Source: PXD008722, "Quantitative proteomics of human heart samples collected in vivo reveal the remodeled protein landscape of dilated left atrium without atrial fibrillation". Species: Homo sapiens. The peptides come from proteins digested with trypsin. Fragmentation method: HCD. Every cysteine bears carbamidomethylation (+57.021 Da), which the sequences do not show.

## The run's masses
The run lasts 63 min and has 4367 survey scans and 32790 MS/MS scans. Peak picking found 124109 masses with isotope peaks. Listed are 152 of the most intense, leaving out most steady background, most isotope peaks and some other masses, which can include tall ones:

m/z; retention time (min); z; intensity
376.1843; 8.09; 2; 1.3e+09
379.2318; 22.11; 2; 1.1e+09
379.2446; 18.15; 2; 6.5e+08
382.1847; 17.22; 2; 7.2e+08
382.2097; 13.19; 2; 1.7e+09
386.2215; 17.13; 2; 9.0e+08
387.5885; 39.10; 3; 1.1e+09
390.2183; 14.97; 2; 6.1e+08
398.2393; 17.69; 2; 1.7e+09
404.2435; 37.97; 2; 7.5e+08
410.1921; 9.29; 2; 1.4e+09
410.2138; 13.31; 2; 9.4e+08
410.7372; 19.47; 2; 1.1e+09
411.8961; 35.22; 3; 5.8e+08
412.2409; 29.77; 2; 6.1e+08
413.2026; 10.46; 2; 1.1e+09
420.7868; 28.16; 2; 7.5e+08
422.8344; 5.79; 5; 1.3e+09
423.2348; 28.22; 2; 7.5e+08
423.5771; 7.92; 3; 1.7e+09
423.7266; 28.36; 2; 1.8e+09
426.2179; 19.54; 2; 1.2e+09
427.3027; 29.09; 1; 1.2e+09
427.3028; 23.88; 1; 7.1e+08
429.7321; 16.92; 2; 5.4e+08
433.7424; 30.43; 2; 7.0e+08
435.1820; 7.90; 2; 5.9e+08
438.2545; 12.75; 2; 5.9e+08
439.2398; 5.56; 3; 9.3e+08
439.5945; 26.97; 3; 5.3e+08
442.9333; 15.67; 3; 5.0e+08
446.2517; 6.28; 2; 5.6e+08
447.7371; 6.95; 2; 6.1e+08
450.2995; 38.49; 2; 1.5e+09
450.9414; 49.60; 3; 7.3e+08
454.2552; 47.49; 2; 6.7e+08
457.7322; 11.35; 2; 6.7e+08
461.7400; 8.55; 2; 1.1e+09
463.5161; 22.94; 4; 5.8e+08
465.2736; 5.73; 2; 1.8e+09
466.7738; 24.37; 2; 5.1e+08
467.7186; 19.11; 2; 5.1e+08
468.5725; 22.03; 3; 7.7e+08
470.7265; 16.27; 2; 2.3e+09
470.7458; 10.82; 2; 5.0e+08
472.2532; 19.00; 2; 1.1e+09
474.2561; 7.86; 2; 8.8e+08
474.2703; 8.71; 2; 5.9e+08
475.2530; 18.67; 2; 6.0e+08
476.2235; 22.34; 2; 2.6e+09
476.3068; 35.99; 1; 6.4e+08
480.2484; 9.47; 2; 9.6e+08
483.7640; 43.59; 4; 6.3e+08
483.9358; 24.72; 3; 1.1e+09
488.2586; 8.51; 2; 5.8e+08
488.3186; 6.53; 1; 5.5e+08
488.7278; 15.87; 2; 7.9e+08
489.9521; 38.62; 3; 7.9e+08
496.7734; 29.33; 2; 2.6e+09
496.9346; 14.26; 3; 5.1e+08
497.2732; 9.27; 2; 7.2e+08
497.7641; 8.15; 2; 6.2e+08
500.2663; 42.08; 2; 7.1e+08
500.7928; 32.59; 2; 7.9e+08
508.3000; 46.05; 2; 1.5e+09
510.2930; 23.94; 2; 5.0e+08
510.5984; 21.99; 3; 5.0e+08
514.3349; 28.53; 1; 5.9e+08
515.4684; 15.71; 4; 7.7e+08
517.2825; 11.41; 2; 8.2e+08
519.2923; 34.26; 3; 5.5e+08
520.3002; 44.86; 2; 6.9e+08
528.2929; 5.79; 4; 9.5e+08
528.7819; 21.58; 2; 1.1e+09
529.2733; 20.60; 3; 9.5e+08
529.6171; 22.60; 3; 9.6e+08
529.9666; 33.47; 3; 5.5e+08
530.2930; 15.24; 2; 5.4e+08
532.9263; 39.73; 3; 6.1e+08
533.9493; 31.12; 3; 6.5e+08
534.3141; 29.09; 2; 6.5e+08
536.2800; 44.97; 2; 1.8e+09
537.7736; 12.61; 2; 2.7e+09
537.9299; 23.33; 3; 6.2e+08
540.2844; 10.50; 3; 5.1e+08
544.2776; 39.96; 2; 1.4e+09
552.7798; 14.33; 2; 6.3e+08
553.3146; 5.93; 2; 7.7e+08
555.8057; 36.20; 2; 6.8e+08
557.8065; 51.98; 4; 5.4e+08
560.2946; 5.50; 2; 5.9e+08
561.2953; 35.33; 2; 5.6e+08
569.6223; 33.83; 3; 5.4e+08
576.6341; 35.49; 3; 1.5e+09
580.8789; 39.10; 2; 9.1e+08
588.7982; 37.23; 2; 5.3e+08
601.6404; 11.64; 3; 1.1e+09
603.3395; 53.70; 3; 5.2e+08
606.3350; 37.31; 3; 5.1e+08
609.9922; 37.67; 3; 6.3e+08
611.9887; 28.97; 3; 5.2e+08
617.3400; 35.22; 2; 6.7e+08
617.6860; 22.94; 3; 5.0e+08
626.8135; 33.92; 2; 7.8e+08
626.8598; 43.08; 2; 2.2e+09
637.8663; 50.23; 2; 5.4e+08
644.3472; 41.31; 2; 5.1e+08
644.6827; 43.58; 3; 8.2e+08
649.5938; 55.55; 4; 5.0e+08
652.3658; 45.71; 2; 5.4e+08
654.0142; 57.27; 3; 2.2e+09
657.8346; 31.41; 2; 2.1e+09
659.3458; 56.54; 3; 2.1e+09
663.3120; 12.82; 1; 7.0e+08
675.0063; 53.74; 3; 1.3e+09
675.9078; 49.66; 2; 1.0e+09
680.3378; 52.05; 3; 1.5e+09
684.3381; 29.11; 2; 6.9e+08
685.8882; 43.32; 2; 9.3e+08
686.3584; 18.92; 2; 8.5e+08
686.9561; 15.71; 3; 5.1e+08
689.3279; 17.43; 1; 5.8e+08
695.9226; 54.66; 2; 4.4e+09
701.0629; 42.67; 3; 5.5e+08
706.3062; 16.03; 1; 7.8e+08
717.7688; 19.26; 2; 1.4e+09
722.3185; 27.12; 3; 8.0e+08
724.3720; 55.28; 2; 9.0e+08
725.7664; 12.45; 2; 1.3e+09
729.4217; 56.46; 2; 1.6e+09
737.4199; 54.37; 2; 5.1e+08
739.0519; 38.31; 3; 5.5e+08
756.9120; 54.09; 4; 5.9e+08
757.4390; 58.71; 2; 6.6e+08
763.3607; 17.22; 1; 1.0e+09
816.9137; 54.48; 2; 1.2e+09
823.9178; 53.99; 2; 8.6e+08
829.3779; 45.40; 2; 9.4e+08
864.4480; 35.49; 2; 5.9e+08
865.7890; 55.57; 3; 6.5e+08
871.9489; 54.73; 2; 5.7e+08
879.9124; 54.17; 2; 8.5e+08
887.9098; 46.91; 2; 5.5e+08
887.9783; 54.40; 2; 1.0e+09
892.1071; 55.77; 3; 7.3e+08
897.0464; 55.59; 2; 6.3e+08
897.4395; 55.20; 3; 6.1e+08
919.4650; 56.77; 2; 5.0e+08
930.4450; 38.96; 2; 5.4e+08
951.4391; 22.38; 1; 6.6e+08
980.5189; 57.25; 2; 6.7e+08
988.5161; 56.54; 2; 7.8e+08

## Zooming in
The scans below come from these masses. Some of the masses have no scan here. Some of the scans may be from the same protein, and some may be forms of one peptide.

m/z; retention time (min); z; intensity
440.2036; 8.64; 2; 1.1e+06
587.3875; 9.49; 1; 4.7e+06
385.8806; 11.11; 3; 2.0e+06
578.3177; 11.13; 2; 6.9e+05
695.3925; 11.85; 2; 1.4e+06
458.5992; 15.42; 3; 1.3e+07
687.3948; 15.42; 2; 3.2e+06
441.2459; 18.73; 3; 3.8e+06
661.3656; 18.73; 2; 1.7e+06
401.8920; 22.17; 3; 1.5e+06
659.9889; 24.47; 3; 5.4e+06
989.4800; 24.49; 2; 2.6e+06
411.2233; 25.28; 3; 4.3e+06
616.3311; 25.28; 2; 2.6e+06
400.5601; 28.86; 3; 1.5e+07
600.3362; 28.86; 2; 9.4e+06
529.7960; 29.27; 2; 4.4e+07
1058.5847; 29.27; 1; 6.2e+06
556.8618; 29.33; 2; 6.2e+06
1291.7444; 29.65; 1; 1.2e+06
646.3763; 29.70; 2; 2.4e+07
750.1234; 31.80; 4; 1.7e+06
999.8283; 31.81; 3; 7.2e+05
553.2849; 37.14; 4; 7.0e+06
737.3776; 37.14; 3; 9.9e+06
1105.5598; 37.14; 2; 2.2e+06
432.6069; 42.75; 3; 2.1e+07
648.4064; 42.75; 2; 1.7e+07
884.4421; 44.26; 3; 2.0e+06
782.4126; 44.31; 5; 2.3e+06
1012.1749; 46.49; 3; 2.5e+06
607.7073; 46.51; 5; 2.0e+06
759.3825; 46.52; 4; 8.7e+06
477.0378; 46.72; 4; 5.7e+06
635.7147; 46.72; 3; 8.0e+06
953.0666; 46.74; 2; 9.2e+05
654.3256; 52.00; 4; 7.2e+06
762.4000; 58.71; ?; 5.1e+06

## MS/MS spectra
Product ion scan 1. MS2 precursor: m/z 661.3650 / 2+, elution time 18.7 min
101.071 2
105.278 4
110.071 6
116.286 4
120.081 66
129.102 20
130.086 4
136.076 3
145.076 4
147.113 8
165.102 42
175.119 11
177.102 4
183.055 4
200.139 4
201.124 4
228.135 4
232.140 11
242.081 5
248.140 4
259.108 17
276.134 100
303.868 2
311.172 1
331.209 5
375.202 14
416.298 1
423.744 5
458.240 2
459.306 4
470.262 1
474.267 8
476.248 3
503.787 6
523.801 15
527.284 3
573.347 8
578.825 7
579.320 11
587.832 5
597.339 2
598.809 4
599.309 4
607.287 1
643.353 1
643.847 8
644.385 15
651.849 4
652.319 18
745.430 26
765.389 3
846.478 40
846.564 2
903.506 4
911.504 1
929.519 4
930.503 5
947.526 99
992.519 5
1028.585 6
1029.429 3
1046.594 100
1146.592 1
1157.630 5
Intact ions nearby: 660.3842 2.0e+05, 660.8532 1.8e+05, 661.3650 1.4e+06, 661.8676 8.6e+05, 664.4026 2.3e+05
Assignments:
- 101.071: Q immonium
- 120.081: F immonium
- 175.119: y(1)+
- 200.139: internal QV-CO
- 201.124: internal VT
- 228.135: internal QV
- 232.140: y(2)+
- 248.140: a(2)+
- 259.108: b(2)-NH3+
- 276.134: b(2)+
- 331.209: y(3)+
- 375.202: b(3)+
- 423.744: y(8)++
- 458.240: b(4)-H2O+
- 459.306: y(4)+
- 474.267: y(9)++
- 476.248: b(4)+
- 523.801: y(10)++
- 573.347: y(5)+
- 578.825: y(11)-H2O++
- 579.320: y(11)-NH3++
- 587.832: y(11)++
- 644.385: y(6)+
- 745.430: y(7)+
- 846.478: y(8)+
- 929.519: y(9)-H2O+
- 930.503: y(9)-NH3+
- 947.526: y(9)+
- 1028.585: y(10)-H2O+
- 1046.594: y(10)+
- 1157.630: y(11)-NH3+
Putative IDs: {"FQVTTTANKVGR": "99%"}

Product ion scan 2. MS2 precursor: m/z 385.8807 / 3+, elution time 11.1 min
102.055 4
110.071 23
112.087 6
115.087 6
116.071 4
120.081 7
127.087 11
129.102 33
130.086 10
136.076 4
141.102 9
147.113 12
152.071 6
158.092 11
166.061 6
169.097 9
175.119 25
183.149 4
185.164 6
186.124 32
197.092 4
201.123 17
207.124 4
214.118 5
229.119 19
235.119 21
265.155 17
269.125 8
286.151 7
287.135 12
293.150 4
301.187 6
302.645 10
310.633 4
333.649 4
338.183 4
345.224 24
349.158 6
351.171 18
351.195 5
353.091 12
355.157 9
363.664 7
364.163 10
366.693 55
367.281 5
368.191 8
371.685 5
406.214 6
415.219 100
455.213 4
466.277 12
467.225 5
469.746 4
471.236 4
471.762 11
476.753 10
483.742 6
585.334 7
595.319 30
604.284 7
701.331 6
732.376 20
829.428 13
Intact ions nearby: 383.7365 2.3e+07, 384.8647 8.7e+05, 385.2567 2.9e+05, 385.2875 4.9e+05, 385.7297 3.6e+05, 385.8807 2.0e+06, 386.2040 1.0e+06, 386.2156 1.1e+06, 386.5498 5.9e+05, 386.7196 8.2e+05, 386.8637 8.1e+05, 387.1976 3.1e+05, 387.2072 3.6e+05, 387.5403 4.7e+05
Assignments:
- 102.055: E immonium
- 110.071: H immonium
- 112.087: R-NH3 immonium
- 129.102: y(1)-H2O+
- 130.086: y(1)-NH3+
- 136.076: Y immonium
- 147.113: y(1)+
- 186.124: a(2)+
- 197.092: b(2)-NH3+
- 207.124: internal PH-CO
- 214.118: b(2)+
- 235.119: internal PH
- 364.163: internal PHE
- 366.693: y(5)++
- 406.214: y(6)-H2O++
- 415.219: y(6)++
- 466.277: y(3)+
- 471.762: y(7)++
- 595.319: y(4)+
- 732.376: y(5)+
- 829.428: y(6)+
Putative IDs: {"NVIPHEYRK": "99%"}

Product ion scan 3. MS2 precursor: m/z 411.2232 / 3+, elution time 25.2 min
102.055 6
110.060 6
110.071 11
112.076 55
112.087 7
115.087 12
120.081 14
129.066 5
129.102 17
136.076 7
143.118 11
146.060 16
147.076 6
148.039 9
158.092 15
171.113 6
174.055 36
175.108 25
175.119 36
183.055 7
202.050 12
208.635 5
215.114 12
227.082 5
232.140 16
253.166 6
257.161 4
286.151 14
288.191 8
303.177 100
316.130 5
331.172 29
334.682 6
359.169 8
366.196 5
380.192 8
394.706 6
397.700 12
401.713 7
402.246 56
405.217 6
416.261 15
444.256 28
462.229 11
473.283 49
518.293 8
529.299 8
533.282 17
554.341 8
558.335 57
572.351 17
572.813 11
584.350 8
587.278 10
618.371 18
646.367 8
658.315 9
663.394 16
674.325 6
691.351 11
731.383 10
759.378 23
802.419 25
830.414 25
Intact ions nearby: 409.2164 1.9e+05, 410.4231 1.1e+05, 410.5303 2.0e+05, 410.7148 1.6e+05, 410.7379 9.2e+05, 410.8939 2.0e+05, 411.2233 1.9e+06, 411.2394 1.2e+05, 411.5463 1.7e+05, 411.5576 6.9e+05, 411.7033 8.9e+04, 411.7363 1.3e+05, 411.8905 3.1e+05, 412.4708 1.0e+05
Assignments:
- 112.087: R-NH3 immonium
- 129.066: internal AG
- 143.118: internal AV-CO
- 147.076: a(2)+
- 158.092: y(1)-NH3+
- 171.113: internal AV
- 175.119: y(1)+
- 215.114: y(2)-NH3+
- 232.140: y(2)+
- 286.151: y(3)-NH3+
- 303.177: y(3)+
- 316.130: internal PW(+31.99)
- 331.172: b(3)+
- 380.192: b(6)++
- 394.706: y(7)++
- 402.246: y(4)+
- 405.217: parent-H2O+++
- 416.261: a(4)+
- 444.256: b(4)+
- 473.283: y(5)+
- 529.299: y(9)++
- 572.813: y(10)++
- 674.325: y(6)-NH3+
- 691.351: y(6)+
- 731.383: a(6)+
- 759.378: b(6)+
- 802.419: a(7)+
- 830.414: b(7)+
Putative IDs: {"SSRLPW(+31.99)AVAGR": "90%"}

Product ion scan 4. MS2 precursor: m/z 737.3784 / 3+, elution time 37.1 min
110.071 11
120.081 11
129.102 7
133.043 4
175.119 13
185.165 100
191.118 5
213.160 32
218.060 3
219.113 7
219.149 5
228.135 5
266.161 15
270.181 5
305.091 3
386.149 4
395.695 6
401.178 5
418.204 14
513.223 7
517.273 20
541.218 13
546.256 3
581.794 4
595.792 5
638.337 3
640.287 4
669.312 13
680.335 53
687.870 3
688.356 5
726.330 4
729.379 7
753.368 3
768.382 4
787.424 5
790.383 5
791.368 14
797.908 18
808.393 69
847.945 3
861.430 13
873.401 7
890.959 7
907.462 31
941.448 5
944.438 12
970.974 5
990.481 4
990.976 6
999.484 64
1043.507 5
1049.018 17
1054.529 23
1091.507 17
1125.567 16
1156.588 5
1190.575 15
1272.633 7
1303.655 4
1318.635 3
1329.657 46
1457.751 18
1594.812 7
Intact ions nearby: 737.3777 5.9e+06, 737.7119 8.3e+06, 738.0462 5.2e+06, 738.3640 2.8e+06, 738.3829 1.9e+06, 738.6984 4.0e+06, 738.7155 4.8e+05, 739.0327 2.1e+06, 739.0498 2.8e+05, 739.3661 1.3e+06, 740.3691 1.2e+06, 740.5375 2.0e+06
Assignments:
- 110.071: H immonium
- 120.081: F immonium
- 133.043: C(cam) immonium
- 175.119: y(1)+
- 185.165: a(2)+
- 191.118: internal FA-CO
- 213.160: b(2)+
- 218.060: internal GC
- 219.113: internal FA
- 228.135: internal VQ
- 266.161: internal HK
- 270.181: b(3)+
- 305.091: internal GCS
- 395.695: y(6)-H2O++
- 401.178: y(3)-NH3+
- 418.204: y(3)+
- 517.273: y(4)+
- 680.335: y(5)+
- 729.379: y(12)++
- 753.368: b(7)+
- 790.383: y(6)-H2O+
- 791.368: y(6)-NH3+
- 797.908: y(13)++
- 808.393: y(6)+
- 890.959: y(15)++
- 907.462: y(7)+
- 970.974: y(16)++
- 990.481: y(17)-H2O++
- 990.976: y(17)-NH3++
- 999.484: y(17)++
- 1049.018: y(18)++
- 1054.529: y(8)+
- 1125.567: y(9)+
- 1156.588: b(11)+
- 1272.633: y(10)+
- 1303.655: b(12)+
- 1329.657: y(11)+
- 1457.751: y(12)+
- 1594.812: y(13)+
Putative IDs: {"IVGCSVHKGFAFVQYVNER": "99%"}

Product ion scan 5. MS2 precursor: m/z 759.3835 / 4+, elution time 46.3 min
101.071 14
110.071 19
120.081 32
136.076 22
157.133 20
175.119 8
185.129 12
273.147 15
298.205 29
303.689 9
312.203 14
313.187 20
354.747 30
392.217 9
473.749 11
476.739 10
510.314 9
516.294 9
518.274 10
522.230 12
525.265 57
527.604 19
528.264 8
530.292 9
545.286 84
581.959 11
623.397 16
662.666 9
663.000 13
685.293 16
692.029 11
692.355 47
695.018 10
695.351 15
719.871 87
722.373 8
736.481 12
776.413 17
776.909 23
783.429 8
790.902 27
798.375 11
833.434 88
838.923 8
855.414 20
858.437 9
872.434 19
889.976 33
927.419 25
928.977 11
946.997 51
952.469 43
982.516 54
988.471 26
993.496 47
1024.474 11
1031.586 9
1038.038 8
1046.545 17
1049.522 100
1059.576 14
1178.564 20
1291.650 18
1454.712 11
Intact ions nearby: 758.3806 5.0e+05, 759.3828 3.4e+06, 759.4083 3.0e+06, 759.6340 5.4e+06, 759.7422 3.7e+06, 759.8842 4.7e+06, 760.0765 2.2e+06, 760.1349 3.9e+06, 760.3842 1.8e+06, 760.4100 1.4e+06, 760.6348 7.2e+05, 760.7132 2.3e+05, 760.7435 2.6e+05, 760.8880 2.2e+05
Assignments:
- 101.071: Q immonium
- 110.071: H immonium
- 120.081: F immonium
- 136.076: Y immonium
- 175.119: y(1)+
- 273.147: y(4)++
- 303.689: b(5)-NH3++
- 312.203: b(5)++
- 476.739: y(7)++
- 510.314: b(4)+
- 522.230: internal PETGH
- 525.265: y(8)++
- 527.604: b(13)+++
- 528.264: y(4)-NH3+
- 530.292: b(8)++
- 545.286: y(4)+
- 581.959: b(14)+++
- 623.397: b(5)+
- 662.666: b(16)+++
- 663.000: b(16)+++ isotope
- 685.293: internal PETGHY
- 692.355: y(5)+
- 695.018: b(17)+++
- 695.351: b(17)+++ isotope
- 722.373: b(12)++
- 736.481: b(6)+
- 790.902: b(13)++
- 855.414: y(6)+
- 872.434: b(14)++
- 928.977: b(15)++
- 952.469: y(7)+
- 988.471: y(16)++
- 993.496: b(16)++
- 1031.586: a(8)+
- 1049.522: y(8)+
- 1059.576: b(8)+
- 1178.564: y(9)+
- 1291.650: y(10)+
- 1454.712: y(11)+
Putative IDs: {"RKPQIICYPETGHYIEPPYFPLCR": "99%"}

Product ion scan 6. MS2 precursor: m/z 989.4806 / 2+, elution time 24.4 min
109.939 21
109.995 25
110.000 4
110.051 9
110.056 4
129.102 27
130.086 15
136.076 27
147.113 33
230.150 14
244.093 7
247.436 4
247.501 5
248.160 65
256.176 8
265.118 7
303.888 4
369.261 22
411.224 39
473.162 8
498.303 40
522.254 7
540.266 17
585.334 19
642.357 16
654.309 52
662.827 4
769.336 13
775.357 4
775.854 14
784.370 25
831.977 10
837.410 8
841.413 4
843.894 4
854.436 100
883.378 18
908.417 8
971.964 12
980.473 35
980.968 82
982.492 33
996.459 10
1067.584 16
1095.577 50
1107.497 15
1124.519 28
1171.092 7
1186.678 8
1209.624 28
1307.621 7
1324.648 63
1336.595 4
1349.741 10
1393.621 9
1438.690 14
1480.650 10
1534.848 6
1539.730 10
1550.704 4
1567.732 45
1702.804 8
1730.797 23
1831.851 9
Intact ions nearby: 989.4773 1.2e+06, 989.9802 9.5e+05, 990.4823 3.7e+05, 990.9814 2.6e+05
Assignments:
- 129.102: y(1)-H2O+
- 130.086: y(1)-NH3+
- 136.076: Y immonium
- 147.113: y(1)+
- 230.150: y(2)-H2O+
- 244.093: internal DQ
- 248.160: y(2)+
- 256.176: b(2)+
- 265.118: internal YT
- 369.261: b(3)+
- 411.224: y(3)+
- 473.162: internal NDNE
- 498.303: b(4)+
- 522.254: y(4)-H2O+
- 540.266: y(4)+
- 585.334: b(5)+
- 642.357: b(6)+
- 654.309: y(5)+
- 662.827: b(12)++
- 769.336: y(6)+
- 775.357: b(14)-H2O++
- 775.854: b(14)-NH3++
- 784.370: b(14)++
- 837.410: b(8)-NH3+
- 854.436: b(8)+
- 883.378: y(7)+
- 980.473: parent-H2O++
- 980.968: parent-NH3++
- 982.492: b(9)+
- 996.459: y(8)+
- 1067.584: a(10)+
- 1095.577: b(10)+
- 1107.497: y(9)-NH3+
- 1124.519: y(9)+
- 1209.624: b(11)+
- 1307.621: b(12)-NH3+
- 1324.648: b(12)+
- 1336.595: y(11)+
- 1393.621: y(12)+
- 1438.690: b(13)+
- 1480.650: y(13)+
- 1539.730: a(14)+
- 1550.704: b(14)-NH3+
- 1567.732: b(14)+
- 1702.804: a(15)+
- 1730.797: b(15)+
- 1831.851: b(16)+
Putative IDs: {"RVIESGPDQLNDNEYTK": "99%"}

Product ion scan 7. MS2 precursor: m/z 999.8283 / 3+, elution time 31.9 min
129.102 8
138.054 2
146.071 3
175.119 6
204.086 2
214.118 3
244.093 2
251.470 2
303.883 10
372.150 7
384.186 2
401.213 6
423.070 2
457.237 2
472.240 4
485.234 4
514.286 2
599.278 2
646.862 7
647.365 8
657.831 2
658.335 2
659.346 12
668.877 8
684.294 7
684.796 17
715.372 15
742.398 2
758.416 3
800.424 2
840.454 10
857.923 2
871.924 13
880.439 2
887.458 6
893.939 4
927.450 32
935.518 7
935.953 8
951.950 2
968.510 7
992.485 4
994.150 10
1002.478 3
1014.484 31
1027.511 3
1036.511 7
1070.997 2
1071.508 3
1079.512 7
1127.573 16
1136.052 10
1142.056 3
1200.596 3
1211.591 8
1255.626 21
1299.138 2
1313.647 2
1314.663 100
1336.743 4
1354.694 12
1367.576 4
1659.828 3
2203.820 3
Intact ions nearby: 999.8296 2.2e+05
Assignments:
- 175.119: y(1)+
- 244.093: b(3)+
- 372.150: b(4)+
- 384.186: y(3)-NH3+
- 401.213: y(3)+
- 457.237: a(5)+
- 485.234: b(5)+
- 599.278: b(6)+
- 715.372: y(7)+
- 840.454: b(8)+
- 871.924: b(16)++
- 893.939: y(17)++
- 927.450: y(9)+
- 935.953: b(17)++
- 968.510: b(9)+
- 994.150: parent-NH3+++
- 1014.484: y(10)+
- 1027.511: b(19)-NH3++
- 1070.997: y(20)-NH3++
- 1079.512: y(20)++
- 1127.573: y(11)+
- 1136.052: y(21)++
- 1142.056: b(21)++
- 1211.591: b(11)+
- 1255.626: y(12)+
- 1299.138: b(25)++
- 1354.694: y(13)+
Putative IDs: {"GGEQINKIQQDSGCKVQISPDSGGLPER": "99%"}

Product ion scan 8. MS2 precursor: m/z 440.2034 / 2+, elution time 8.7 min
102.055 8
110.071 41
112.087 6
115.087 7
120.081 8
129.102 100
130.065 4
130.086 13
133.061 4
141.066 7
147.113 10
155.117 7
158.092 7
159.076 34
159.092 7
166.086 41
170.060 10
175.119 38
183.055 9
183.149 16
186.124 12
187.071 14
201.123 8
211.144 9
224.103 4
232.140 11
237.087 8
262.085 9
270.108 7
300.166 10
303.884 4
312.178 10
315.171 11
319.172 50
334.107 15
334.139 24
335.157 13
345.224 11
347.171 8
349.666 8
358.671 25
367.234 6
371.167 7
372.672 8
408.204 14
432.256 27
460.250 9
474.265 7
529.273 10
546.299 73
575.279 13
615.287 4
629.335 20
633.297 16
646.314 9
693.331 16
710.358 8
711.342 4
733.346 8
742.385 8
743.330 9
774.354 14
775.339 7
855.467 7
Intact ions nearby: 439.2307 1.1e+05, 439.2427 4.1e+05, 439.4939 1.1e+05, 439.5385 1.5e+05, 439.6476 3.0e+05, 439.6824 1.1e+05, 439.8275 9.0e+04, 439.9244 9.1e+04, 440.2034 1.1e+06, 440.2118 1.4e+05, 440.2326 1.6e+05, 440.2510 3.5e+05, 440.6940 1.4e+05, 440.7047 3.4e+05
Assignments:
- 112.087: R-NH3 immonium
- 158.092: y(1)-NH3+
- 159.076: a(2)+
- 175.119: y(1)+
- 187.071: b(2)+
- 232.140: y(2)+
- 270.108: b(3)-CH4SO+
- 315.171: y(6)-CH4SO++
- 319.172: y(3)+
- 334.107: b(3)+
- 347.171: y(6)++
- 408.204: parent-CH4SO++
- 432.256: y(4)+
- 529.273: y(5)-NH3+
- 546.299: y(5)+
- 629.335: y(6)-CH4SO+
- 693.331: y(6)+
Putative IDs: {"DAM(+15.99)NLSGR": "99%"}

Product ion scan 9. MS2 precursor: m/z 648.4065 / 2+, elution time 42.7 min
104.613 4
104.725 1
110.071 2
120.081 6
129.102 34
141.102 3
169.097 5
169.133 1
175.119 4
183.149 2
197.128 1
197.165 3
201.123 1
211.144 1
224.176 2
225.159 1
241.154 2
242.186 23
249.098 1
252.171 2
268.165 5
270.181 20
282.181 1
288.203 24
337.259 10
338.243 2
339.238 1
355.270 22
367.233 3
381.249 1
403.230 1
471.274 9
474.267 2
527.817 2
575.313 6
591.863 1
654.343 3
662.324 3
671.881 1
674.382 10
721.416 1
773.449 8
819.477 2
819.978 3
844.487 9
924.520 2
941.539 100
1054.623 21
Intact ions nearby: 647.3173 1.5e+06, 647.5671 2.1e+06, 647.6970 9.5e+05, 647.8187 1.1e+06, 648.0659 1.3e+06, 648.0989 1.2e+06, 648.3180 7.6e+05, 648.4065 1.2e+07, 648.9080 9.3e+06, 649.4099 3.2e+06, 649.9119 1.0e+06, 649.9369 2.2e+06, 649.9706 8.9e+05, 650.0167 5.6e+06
Assignments:
- 141.102: internal PA-CO
- 169.097: internal PA
- 175.119: y(1)+
- 183.149: internal LP-CO
- 201.123: internal VT
- 211.144: internal LP
- 224.176: b(2)-H2O+
- 225.159: b(2)-NH3+
- 242.186: b(2)+
- 268.165: internal PAV
- 270.181: internal AVV
- 282.181: internal LPA
- 288.203: y(2)+
- 337.259: b(3)-H2O+
- 338.243: b(3)-NH3+
- 339.238: internal KLP
- 355.270: b(3)+
- 367.233: internal PAVV
- 381.249: internal LPAV
- 403.230: y(3)+
- 471.274: y(9)++
- 474.267: y(4)+
- 527.817: y(10)++
- 575.313: y(5)+
- 591.863: y(11)++
- 674.382: y(6)+
- 773.449: y(7)+
- 844.487: y(8)+
- 924.520: y(9)-NH3+
- 941.539: y(9)+
- 1054.623: y(10)+
Putative IDs: {"LKLPAVVTADLR": "99%"}

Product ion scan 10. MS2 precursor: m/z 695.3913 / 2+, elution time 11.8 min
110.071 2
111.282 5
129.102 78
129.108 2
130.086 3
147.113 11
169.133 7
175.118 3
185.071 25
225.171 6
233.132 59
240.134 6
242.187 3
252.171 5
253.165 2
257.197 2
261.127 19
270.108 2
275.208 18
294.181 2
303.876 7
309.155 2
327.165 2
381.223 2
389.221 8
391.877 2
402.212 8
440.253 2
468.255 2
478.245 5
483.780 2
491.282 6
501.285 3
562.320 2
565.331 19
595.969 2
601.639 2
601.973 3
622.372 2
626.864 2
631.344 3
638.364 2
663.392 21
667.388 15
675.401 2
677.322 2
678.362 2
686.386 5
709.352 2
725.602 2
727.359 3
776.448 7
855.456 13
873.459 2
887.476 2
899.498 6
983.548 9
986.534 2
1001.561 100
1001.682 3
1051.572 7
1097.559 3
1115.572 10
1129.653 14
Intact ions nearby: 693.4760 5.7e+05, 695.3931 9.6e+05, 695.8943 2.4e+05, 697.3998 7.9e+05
Assignments:
- 129.102: y(1)-H2O+
- 130.086: y(1)-NH3+
- 147.113: y(1)+
- 233.132: a(2)+
- 242.187: internal IK
- 257.197: y(2)-H2O+
- 261.127: b(2)+
- 275.208: y(2)+
- 309.155: internal PQT-H2O
- 327.165: internal PQT
- 389.221: b(3)+
- 440.253: internal PQTL
- 491.282: y(4)+
- 501.285: y(9)++
- 562.320: y(5)+
- 565.331: y(10)++
- 663.392: parent-CH4SO++
- 675.401: y(6)+
- 686.386: parent-H2O++
- 776.448: y(7)+
- 887.476: y(8)-NH3+
- 899.498: b(8)+
- 983.548: y(9)-H2O+
- 986.534: b(9)+
- 1001.561: y(9)+
- 1051.572: b(10)-CH4SO+
- 1097.559: b(10)-H2O+
- 1115.572: b(10)+
- 1129.653: y(10)+
Putative IDs: {"M(+15.99)IKPQTLASEKK": "99%"}

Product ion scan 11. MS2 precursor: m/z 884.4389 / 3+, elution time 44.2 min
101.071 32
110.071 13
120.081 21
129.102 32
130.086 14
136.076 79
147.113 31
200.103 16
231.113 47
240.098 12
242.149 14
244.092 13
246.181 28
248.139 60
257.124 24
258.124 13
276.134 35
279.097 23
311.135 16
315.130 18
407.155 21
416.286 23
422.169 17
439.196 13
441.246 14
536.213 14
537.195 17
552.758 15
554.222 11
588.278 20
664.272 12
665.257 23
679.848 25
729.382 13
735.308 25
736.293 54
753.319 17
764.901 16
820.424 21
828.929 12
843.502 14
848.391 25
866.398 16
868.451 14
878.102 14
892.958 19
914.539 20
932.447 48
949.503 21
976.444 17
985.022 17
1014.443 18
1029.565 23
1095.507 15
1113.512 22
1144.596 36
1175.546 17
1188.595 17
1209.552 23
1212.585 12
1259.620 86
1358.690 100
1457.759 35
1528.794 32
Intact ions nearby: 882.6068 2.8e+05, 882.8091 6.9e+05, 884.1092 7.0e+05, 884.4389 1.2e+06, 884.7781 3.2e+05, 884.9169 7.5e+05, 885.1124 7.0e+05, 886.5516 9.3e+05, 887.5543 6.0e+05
Assignments:
- 101.071: a(1)+
- 120.081: F immonium
- 129.102: y(1)-H2O+
- 130.086: y(1)-NH3+
- 136.076: Y immonium
- 147.113: y(1)+
- 200.103: internal QA
- 242.149: internal LQ
- 244.092: internal DQ
- 246.181: y(2)+
- 248.139: a(2)+
- 257.124: internal QQ
- 258.124: b(2)-H2O+
- 276.134: b(2)+
- 279.097: internal YD
- 315.130: internal DQA
- 407.155: internal YDQ
- 416.286: y(4)+
- 422.169: b(3)-NH3+
- 439.196: b(3)+
- 441.246: internal QALQ
- 536.213: b(4)-H2O+
- 537.195: b(4)-NH3+
- 554.222: b(4)+
- 664.272: b(5)-H2O+
- 665.257: b(5)-NH3+
- 679.848: y(13)++
- 729.382: y(14)++
- 735.308: b(6)-H2O+
- 736.293: b(6)-NH3+
- 753.319: b(6)+
- 764.901: y(15)++
- 820.424: y(16)-NH3++
- 828.929: y(16)++
- 843.502: y(8)+
- 848.391: b(7)-H2O+
- 866.398: b(7)+
- 878.102: parent-H2O+++
- 892.958: y(17)++
- 914.539: y(9)+
- 949.503: y(18)++
- 976.444: b(8)-H2O+
- 985.022: y(19)++
- 1029.565: y(10)+
- 1144.596: y(11)+
- 1175.546: b(10)-H2O+
- 1259.620: y(12)+
- 1358.690: y(13)+
- 1457.759: y(14)+
- 1528.794: y(15)+
Putative IDs: {"QFYDQALQQAVVDDDANNAKAVVK as its M+1 isotope": "90%"}

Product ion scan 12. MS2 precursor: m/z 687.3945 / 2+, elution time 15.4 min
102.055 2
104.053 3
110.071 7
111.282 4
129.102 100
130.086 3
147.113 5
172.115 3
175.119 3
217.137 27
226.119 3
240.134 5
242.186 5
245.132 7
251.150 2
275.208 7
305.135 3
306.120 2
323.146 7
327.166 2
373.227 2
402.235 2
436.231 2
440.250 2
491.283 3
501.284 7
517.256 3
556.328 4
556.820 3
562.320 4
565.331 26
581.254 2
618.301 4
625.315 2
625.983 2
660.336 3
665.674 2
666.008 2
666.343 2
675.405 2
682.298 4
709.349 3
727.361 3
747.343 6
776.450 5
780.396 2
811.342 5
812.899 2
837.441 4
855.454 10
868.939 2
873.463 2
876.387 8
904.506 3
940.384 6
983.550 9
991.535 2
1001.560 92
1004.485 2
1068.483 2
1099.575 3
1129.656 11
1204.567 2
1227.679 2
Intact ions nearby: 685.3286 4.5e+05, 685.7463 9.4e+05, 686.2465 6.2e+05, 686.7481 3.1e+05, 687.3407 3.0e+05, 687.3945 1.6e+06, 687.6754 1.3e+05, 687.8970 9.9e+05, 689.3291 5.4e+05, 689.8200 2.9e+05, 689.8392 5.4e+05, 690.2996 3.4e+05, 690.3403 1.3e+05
Against scan 10, this peptide measures about 15.99 Da lighter. The peaks in common include scan 10's y(4)+, y(5)+, y(6)+, y(7)+, y(9)+, y(9)++, y(10)+ and y(10)++. Shifted by that mass: scan 10's b(2)+ to 245.132, b(3)+ to 373.227, b(10)+ to 1099.575.
Assignments:
- 102.055: E immonium
- 104.053: M immonium
- 129.102: y(1)-H2O+
- 130.086: y(1)-NH3+
- 147.113: y(1)+
- 217.137: a(2)+
- 226.119: internal PQ
- 242.186: internal IK
- 245.132: b(2)+
- 275.208: y(2)+
- 327.166: internal PQT
- 373.227: b(3)+
- 440.250: internal PQTL
- 491.283: y(4)+
- 501.284: y(9)++
- 556.328: y(10)-H2O++
- 556.820: y(10)-NH3++
- 562.320: y(5)+
- 565.331: y(10)++
- 675.405: y(6)+
- 776.450: y(7)+
- 904.506: y(8)+
- 983.550: y(9)-H2O+
- 1001.560: y(9)+
- 1099.575: b(10)+
- 1129.656: y(10)+
- 1227.679: b(11)+
Putative IDs: {"MIKPQTLASEKK": "99%"}

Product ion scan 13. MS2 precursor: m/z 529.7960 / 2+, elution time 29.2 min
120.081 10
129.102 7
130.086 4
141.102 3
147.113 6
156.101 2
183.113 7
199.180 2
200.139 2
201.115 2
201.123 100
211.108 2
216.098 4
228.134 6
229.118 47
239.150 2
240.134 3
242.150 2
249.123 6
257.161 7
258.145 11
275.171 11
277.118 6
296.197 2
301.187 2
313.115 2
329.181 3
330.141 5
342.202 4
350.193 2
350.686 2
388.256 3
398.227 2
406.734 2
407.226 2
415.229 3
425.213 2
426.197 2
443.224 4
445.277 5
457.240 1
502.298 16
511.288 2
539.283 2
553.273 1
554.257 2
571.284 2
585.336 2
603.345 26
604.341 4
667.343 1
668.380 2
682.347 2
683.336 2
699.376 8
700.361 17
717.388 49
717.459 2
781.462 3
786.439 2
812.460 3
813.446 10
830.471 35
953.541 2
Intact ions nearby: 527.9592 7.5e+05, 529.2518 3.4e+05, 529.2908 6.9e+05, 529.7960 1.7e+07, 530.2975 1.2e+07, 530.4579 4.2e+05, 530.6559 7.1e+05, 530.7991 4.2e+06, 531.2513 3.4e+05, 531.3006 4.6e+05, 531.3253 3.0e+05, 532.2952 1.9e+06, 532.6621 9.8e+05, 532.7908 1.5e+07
Assignments:
- 129.102: y(1)-H2O+
- 130.086: y(1)-NH3+
- 147.113: y(1)+
- 200.139: internal LN-CO
- 201.123: a(2)+
- 211.108: b(2)-H2O+
- 216.098: internal NT
- 228.134: internal LN
- 229.118: b(2)+
- 242.150: internal IQ
- 257.161: y(2)-H2O+
- 258.145: y(2)-NH3+
- 275.171: y(2)+
- 329.181: internal LNT
- 330.141: internal NTGG
- 342.202: b(3)+
- 350.193: y(7)-H2O++
- 350.686: y(7)-NH3++
- 388.256: y(3)+
- 406.734: y(8)-H2O++
- 407.226: y(8)-NH3++
- 445.277: y(4)+
- 502.298: y(5)+
- 539.283: b(5)-H2O+
- 585.336: y(6)-H2O+
- 603.345: y(6)+
- 699.376: y(7)-H2O+
- 700.361: y(7)-NH3+
- 717.388: y(7)+
- 812.460: y(8)-H2O+
- 813.446: y(8)-NH3+
- 830.471: y(8)+
Putative IDs: {"DLLNTGGIQK": "99%"}

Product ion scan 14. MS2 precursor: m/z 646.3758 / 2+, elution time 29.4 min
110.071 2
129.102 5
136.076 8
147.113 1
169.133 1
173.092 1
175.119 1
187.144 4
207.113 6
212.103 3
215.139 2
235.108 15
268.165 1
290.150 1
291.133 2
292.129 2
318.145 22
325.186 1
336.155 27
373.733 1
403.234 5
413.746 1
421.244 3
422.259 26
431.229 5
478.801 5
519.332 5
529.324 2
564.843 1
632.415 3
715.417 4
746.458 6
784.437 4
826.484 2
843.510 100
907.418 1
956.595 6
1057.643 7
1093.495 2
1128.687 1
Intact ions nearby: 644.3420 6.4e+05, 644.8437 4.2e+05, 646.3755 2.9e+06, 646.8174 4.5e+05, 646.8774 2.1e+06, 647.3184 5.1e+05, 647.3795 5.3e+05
Assignments:
- 129.102: y(1)-H2O+
- 136.076: Y immonium
- 147.113: y(1)+
- 173.092: internal AT
- 187.144: internal TL-CO
- 207.113: a(2)+
- 212.103: internal PN
- 215.139: internal TL
- 235.108: b(2)+
- 318.145: b(3)-H2O+
- 325.186: internal LPN
- 336.155: b(3)+
- 373.733: y(6)++
- 413.746: y(7)-NH3++
- 422.259: y(7)++
- 431.229: b(4)-H2O+
- 478.801: y(8)++
- 519.332: y(4)+
- 529.324: y(9)++
- 564.843: y(10)++
- 632.415: y(5)+
- 746.458: y(6)+
- 826.484: y(7)-NH3+
- 843.510: y(7)+
- 956.595: y(8)+
- 1057.643: y(9)+
- 1128.687: y(10)+
Putative IDs: {"YATLPNIMK(+42.05)AK": "85%", "none of these": "15%"}

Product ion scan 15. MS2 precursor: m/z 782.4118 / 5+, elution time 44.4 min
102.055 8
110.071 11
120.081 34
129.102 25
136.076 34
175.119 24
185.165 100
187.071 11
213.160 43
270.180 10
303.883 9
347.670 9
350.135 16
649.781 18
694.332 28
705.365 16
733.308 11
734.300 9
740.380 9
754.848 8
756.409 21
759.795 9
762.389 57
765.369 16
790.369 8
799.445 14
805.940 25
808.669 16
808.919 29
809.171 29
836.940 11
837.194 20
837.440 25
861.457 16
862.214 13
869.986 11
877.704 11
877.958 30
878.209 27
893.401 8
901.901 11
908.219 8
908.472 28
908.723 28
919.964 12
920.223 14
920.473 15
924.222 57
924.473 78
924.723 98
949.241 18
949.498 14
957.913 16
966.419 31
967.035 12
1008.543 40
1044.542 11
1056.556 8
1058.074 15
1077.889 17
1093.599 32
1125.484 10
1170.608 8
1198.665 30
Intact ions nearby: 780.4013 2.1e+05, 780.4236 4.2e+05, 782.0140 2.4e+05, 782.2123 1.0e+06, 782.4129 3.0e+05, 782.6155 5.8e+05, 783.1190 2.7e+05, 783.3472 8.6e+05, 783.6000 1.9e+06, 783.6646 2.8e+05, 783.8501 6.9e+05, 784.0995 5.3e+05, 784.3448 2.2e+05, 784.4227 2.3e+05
Assignments:
- 102.055: E immonium
- 110.071: H immonium
- 136.076: Y immonium
- 175.119: y(1)+
- 185.165: a(2)+
- 213.160: b(2)+
- 270.180: b(3)+
- 350.135: internal GEY
- 756.409: y(13)++
- 799.445: y(22)+++
- 805.940: y(14)++
- 869.986: y(15)++
- 1008.543: y(18)++
- 1058.074: y(19)++
- 1077.889: y(29)+++
- 1093.599: y(20)++
- 1198.665: y(22)++
Putative IDs: {"IVGEYLTGM(+15.99)HHQQPIAVGGYKVTLGQMHGLLTERR as its M+2 isotope": "85%", "none of these": "15%"}

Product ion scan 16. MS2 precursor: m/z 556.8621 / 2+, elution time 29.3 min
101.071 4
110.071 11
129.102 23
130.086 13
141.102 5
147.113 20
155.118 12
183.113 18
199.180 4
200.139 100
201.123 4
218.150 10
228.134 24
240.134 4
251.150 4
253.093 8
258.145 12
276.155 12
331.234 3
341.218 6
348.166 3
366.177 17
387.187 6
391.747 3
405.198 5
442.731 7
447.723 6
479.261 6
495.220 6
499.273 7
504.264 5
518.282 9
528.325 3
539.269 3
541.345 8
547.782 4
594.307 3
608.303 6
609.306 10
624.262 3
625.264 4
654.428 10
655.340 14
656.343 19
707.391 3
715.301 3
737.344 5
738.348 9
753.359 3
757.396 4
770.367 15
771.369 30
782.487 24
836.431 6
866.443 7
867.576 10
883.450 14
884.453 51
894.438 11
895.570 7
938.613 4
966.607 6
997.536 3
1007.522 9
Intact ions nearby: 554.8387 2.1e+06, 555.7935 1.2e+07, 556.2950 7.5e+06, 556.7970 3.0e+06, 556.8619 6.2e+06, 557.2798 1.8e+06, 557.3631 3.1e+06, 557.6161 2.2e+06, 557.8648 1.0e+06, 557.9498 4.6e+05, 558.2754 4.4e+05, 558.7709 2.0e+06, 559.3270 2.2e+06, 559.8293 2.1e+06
Assignments:
- 129.102: y(1)-H2O+
- 130.086: y(1)-NH3+
- 147.113: y(1)+
- 183.113: b(2)-NH3+
- 200.139: b(2)+
- 201.123: y(2)-NH3+
- 218.150: y(2)+
- 331.234: y(3)+
- 391.747: b(7)++
- 541.345: y(5)-NH3+
- 782.487: b(7)+
- 867.576: a(8)+
- 895.570: b(8)+
- 938.613: a(9)+
- 966.607: b(9)+
Putative IDs: {"KAILEARLAK": "90%"}

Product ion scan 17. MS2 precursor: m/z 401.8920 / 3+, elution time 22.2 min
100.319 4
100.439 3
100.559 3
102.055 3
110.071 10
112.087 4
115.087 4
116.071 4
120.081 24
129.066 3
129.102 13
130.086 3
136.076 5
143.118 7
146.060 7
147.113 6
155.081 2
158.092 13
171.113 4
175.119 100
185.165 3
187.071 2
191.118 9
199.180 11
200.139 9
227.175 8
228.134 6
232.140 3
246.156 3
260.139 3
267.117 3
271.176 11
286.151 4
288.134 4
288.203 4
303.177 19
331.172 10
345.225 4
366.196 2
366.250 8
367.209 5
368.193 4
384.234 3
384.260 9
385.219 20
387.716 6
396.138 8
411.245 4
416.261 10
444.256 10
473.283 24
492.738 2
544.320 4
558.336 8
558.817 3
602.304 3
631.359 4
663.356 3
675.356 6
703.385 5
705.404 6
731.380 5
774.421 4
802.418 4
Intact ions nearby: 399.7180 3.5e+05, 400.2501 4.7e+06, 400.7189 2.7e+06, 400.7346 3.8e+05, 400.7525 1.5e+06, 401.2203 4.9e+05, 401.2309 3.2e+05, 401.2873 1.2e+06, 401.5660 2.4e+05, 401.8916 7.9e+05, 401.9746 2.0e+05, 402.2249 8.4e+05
Against scan 3, the neutral mass is about 27.99 Da lighter. The peaks in common include that scan's b(3)+, b(4)+, y(1)+, y(2)+, y(3)+ and y(5)+. Shifted by that mass, divided by the ion's charge: that scan's b(6)+ to 731.380, b(6)++ to 366.196, b(7)+ to 802.418, y(6)+ to 663.356, y(10)++ to 558.817.
Assignments:
- 112.087: R-NH3 immonium
- 129.066: internal AG
- 143.118: internal AV-CO
- 158.092: y(1)-NH3+
- 171.113: internal AV
- 175.119: y(1)+
- 228.134: internal VAG
- 232.140: y(2)+
- 260.139: internal PW(+3.99)-CO
- 286.151: y(3)-NH3+
- 288.134: internal PW(+3.99)
- 303.177: y(3)+
- 331.172: b(3)+
- 366.196: b(6)++
- 384.234: y(4)-H2O+
- 385.219: y(4)-NH3+
- 416.261: a(4)+
- 444.256: b(4)+
- 473.283: y(5)+
- 558.817: y(10)++
- 663.356: y(6)+
- 703.385: a(6)+
- 731.380: b(6)+
- 774.421: a(7)+
- 802.418: b(7)+
Putative IDs: {"SSRLPW(+3.99)AVAGR": "90%"}

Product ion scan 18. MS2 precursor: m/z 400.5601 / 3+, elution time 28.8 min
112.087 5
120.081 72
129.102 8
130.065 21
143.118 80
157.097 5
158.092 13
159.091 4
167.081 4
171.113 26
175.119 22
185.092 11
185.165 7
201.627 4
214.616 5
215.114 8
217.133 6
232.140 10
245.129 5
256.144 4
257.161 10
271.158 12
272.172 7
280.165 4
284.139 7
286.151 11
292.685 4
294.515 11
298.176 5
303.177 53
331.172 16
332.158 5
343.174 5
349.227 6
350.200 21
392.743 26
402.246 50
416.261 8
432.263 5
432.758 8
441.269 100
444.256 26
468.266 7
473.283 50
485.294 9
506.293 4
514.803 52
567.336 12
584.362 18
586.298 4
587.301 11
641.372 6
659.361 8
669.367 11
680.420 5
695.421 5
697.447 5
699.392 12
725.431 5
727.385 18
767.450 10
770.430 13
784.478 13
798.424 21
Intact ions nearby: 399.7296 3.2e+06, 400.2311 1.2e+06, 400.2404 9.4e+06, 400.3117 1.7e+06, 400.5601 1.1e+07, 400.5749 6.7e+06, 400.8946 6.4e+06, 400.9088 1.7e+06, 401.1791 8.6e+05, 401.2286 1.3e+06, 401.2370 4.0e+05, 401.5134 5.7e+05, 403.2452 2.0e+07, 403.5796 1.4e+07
Compared with scan 17, the neutral mass is about 4.00 Da lighter. Shared peaks include that scan's b(3)+, b(4)+, y(1)+, y(2)+, y(3)+ and y(5)+. Shifted by that mass: that scan's b(6)+ to 727.385, b(7)+ to 798.424, y(6)+ to 659.361.
Assignments:
- 112.087: R-NH3 immonium
- 158.092: y(1)-NH3+
- 159.091: W immonium
- 175.119: y(1)+
- 201.627: y(4)++
- 215.114: y(2)-NH3+
- 232.140: y(2)+
- 271.158: b(5)++
- 286.151: y(3)-NH3+
- 303.177: y(3)+
- 331.172: b(3)+
- 402.246: y(4)+
- 416.261: a(4)+
- 444.256: b(4)+
- 473.283: y(5)+
- 659.361: y(6)+
- 699.392: a(6)+
- 727.385: b(6)+
- 770.430: a(7)+
- 798.424: b(7)+
Putative IDs: {"SSRLPWAVAGR": "99%"}

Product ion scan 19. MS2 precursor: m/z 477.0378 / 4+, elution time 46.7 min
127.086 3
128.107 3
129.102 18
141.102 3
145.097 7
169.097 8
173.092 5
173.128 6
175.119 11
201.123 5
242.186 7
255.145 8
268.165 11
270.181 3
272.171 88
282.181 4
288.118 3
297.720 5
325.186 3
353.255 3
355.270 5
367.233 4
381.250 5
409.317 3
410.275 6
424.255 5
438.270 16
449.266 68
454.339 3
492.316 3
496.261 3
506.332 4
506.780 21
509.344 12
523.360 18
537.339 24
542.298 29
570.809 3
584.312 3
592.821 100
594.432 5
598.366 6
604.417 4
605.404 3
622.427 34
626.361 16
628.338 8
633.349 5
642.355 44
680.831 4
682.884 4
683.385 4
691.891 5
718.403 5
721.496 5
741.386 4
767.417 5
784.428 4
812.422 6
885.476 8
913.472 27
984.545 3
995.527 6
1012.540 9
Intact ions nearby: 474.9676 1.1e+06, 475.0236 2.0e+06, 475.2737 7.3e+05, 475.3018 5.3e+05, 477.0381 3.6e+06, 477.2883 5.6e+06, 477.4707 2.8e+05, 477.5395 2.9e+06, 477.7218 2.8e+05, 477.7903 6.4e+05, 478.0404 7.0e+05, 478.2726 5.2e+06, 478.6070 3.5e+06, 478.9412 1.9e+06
Against scan 9, the neutral mass is about 609.32 Da heavier. Recurring here: that scan's b(2)+, b(3)+ and y(1)+.
Assignments:
- 141.102: internal PA-CO
- 145.097: internal TA-CO
- 169.097: internal PA
- 173.092: internal TA
- 173.128: internal VT-CO
- 175.119: y(1)+
- 201.123: internal VT
- 242.186: b(2)+
- 255.145: y(2)-NH3+
- 268.165: internal PAV
- 270.181: internal AVV
- 272.171: y(2)+
- 282.181: internal LPA
- 288.118: internal TAD
- 355.270: b(3)+
- 367.233: internal PAVV
- 381.250: internal LPAV
- 410.275: internal KLPA
- 449.266: y(7)++
- 506.332: b(5)-NH3+
- 506.780: y(8)++
- 523.360: b(5)+
- 542.298: y(9)++
- 584.312: y(10)-NH3++
- 592.821: y(10)++
- 594.432: a(6)+
- 604.417: b(6)-H2O+
- 605.404: b(6)-NH3+
- 622.427: b(6)+
- 628.338: y(5)+
- 633.349: y(11)-H2O++
- 642.355: y(11)++
- 682.884: y(12)-H2O++
- 683.385: y(12)-H2O++ isotope
- 691.891: y(12)++
- 718.403: y(13)-H2O++
- 721.496: b(7)+
- 767.417: y(6)-NH3+
- 995.527: y(8)-NH3+
Putative IDs: {"LKLPAVVTADLRLNEPR": "98%"}

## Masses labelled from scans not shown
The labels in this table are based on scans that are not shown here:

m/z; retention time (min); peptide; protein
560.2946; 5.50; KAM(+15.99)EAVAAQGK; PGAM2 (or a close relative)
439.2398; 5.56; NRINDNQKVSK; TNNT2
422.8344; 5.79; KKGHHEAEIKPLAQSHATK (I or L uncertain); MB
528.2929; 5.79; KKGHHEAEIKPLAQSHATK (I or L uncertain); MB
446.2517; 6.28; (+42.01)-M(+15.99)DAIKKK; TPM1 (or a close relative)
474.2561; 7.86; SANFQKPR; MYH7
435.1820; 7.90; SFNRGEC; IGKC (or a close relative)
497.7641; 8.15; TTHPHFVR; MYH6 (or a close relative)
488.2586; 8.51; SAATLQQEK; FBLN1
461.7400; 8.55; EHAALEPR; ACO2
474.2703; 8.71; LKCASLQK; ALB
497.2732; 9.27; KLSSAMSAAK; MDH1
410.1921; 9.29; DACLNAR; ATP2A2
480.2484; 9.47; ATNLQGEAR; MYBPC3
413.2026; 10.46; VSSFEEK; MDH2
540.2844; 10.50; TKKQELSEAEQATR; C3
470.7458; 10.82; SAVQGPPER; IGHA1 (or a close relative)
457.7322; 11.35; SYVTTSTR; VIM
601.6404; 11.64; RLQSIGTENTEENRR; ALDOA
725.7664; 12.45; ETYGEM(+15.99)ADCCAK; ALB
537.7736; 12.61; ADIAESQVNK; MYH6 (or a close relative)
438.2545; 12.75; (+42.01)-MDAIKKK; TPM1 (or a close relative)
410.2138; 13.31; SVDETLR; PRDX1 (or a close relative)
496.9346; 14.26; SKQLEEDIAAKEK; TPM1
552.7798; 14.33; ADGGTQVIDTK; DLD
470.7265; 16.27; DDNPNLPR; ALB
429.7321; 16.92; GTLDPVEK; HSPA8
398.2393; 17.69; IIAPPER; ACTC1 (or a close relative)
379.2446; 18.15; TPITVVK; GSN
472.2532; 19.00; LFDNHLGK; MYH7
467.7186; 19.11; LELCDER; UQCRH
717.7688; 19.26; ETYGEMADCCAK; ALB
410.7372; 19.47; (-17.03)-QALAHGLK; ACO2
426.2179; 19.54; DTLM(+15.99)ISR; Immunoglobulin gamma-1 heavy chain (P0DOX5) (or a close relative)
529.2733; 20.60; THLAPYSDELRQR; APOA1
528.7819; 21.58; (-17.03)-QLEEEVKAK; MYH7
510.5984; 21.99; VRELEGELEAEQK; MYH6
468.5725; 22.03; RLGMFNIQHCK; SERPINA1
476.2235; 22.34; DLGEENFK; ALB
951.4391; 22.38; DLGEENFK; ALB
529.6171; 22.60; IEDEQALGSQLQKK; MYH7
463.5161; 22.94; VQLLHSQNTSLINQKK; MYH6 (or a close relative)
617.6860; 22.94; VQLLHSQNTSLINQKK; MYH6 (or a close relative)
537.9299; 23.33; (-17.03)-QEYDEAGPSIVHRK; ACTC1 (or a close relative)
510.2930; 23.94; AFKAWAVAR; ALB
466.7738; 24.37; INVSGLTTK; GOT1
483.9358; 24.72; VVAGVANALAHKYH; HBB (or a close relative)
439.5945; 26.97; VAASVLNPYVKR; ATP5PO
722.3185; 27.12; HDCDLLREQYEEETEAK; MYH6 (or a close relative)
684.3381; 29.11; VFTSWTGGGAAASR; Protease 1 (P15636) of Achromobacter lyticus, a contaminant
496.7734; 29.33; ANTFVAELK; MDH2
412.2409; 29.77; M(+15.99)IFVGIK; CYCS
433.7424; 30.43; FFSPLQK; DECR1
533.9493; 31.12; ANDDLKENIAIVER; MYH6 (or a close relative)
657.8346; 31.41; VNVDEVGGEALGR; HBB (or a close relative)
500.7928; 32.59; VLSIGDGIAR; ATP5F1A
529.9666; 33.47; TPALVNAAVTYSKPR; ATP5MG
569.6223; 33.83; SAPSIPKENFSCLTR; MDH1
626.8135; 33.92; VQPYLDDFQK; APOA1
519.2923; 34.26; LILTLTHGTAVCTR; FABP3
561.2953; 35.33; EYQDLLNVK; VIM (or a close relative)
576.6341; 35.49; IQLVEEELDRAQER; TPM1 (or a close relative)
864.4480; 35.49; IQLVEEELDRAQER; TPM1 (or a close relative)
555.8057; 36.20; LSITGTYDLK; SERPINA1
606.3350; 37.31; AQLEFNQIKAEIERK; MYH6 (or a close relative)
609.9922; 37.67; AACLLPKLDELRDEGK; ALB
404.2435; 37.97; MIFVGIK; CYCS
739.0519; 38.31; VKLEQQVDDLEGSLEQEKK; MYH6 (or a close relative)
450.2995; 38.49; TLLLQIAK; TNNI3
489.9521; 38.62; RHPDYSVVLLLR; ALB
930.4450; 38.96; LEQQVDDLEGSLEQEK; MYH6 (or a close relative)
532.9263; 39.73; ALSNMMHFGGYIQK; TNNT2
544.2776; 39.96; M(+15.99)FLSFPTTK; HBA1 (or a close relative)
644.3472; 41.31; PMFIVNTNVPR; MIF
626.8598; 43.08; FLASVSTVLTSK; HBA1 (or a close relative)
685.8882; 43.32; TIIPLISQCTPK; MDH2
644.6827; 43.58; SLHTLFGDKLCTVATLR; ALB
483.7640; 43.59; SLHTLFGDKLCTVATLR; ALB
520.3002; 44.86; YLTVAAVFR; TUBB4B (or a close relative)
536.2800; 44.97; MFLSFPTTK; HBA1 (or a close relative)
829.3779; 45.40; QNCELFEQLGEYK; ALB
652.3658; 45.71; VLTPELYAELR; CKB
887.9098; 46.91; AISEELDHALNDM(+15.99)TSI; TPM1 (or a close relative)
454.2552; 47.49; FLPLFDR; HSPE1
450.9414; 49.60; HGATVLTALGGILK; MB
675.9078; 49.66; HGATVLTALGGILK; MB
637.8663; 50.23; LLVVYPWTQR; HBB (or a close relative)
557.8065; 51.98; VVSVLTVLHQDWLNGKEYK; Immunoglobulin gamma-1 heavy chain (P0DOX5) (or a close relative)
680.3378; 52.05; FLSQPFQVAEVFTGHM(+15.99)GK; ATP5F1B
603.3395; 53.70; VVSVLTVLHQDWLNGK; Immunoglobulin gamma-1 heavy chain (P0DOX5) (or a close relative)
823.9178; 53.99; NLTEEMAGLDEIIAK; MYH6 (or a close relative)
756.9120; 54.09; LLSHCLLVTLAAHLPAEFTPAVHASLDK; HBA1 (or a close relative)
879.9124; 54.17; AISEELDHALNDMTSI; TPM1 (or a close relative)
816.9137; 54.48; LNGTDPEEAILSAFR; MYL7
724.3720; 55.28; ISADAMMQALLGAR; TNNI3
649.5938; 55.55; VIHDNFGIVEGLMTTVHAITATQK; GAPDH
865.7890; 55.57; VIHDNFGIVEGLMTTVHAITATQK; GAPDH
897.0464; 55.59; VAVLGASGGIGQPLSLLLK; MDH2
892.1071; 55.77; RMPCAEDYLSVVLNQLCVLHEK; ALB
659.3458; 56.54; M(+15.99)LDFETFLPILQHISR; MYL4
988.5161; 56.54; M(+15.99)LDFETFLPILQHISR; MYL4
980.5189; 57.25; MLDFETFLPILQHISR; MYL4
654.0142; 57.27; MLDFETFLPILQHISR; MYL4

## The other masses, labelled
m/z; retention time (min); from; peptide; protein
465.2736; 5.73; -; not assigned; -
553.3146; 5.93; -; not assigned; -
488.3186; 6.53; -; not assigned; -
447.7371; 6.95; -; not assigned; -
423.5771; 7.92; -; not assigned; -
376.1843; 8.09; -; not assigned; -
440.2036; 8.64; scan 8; DAM(+15.99)NLSGR; WNK1
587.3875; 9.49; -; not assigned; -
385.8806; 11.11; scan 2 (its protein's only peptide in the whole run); NVIPHEYRK; EXD2 (rests on one peptide)
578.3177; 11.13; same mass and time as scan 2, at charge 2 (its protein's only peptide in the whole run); NVIPHEYRK; EXD2 (rests on one peptide)
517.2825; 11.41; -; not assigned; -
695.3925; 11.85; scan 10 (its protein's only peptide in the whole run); M(+15.99)IKPQTLASEKK; PRXL2A (rests on one peptide)
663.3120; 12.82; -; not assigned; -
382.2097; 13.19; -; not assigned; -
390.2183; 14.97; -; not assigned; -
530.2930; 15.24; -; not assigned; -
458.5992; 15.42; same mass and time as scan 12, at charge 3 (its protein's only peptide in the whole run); MIKPQTLASEKK; PRXL2A (rests on one peptide)
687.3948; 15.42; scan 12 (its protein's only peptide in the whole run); MIKPQTLASEKK; PRXL2A (rests on one peptide)
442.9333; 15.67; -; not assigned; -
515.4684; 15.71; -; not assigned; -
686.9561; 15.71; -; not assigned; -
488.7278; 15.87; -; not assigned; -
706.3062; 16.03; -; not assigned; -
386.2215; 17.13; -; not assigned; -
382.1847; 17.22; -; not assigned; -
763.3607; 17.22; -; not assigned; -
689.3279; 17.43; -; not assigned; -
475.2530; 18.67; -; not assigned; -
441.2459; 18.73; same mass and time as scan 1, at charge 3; FQVTTTANKVGR; WNK1
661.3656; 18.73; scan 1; FQVTTTANKVGR; WNK1
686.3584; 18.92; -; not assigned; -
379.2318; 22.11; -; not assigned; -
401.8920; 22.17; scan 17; SSRLPW(+3.99)AVAGR; SCCPDH
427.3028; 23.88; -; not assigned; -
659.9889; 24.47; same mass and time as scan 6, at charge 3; RVIESGPDQLNDNEYTK; PDP1
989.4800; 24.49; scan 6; RVIESGPDQLNDNEYTK; PDP1
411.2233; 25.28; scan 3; SSRLPW(+31.99)AVAGR; SCCPDH
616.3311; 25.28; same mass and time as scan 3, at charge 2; SSRLPW(+31.99)AVAGR; SCCPDH
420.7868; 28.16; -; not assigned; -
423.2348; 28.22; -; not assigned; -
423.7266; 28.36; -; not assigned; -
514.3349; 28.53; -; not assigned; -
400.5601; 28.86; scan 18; SSRLPWAVAGR; SCCPDH
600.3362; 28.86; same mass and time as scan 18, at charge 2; SSRLPWAVAGR; SCCPDH
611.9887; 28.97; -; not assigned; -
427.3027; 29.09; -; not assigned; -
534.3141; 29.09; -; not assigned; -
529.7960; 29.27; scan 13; DLLNTGGIQK; PKP2
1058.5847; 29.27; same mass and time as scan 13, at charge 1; DLLNTGGIQK; PKP2
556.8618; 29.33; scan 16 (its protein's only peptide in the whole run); KAILEARLAK; CCDC174 (rests on one peptide)
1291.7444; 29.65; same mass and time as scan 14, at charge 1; YATLPNIMK(+42.05)AK; ETFB
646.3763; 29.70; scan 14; YATLPNIMK(+42.05)AK; ETFB
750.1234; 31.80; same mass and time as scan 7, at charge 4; GGEQINKIQQDSGCKVQISPDSGGLPER; KHSRP
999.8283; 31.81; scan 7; GGEQINKIQQDSGCKVQISPDSGGLPER; KHSRP
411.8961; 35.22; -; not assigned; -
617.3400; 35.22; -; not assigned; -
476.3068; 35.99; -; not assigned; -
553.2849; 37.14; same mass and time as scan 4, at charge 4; IVGCSVHKGFAFVQYVNER; HNRNPC
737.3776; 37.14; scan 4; IVGCSVHKGFAFVQYVNER; HNRNPC
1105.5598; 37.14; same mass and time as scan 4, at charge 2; IVGCSVHKGFAFVQYVNER; HNRNPC
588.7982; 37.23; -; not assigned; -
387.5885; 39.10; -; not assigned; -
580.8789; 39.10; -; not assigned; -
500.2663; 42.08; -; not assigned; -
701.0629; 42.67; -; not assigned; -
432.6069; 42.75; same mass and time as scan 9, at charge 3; LKLPAVVTADLR; ETFB
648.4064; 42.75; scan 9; LKLPAVVTADLR; ETFB
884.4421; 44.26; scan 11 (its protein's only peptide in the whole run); QFYDQALQQAVVDDDANNAKAVVK as its M+1 isotope; CD81 (rests on one peptide)
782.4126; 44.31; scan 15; IVGEYLTGM(+15.99)HHQQPIAVGGYKVTLGQMHGLLTERR as its M+2 isotope; PDP1
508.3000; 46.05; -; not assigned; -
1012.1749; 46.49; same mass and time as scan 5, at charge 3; RKPQIICYPETGHYIEPPYFPLCR; ACOT2 (or a close relative)
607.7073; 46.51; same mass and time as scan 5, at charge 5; RKPQIICYPETGHYIEPPYFPLCR; ACOT2 (or a close relative)
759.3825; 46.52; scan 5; RKPQIICYPETGHYIEPPYFPLCR; ACOT2 (or a close relative)
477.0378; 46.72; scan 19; LKLPAVVTADLRLNEPR; ETFB
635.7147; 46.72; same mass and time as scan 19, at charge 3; LKLPAVVTADLRLNEPR; ETFB
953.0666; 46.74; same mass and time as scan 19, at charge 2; LKLPAVVTADLRLNEPR; ETFB
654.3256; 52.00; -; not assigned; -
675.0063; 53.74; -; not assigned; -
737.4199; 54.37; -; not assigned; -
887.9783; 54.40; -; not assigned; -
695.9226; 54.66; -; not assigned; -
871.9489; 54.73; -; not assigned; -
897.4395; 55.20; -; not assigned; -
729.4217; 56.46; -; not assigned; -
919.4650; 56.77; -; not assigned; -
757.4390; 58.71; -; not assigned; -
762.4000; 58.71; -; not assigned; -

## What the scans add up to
- Scans 1 and 8: 2 peptides of Serine/threonine-protein kinase WNK1 (WNK1, Q9H4A3). These scans cover residues 1946-1957 and 2260-2267 of its 2382 residues.
- Scans 6 and 15: 2 peptides of [Pyruvate dehydrogenase [acetyl-transferring]]-phosphatase 1, mitochondrial (PDP1, Q9P0J1). These scans cover residues 367-383 and 432-466 of its 537 residues.
- Scans 9, 14 and 19: 3 peptides of Electron transfer flavoprotein subunit beta (ETFB, P38117). These scans cover residues 175-202 of its 255 residues.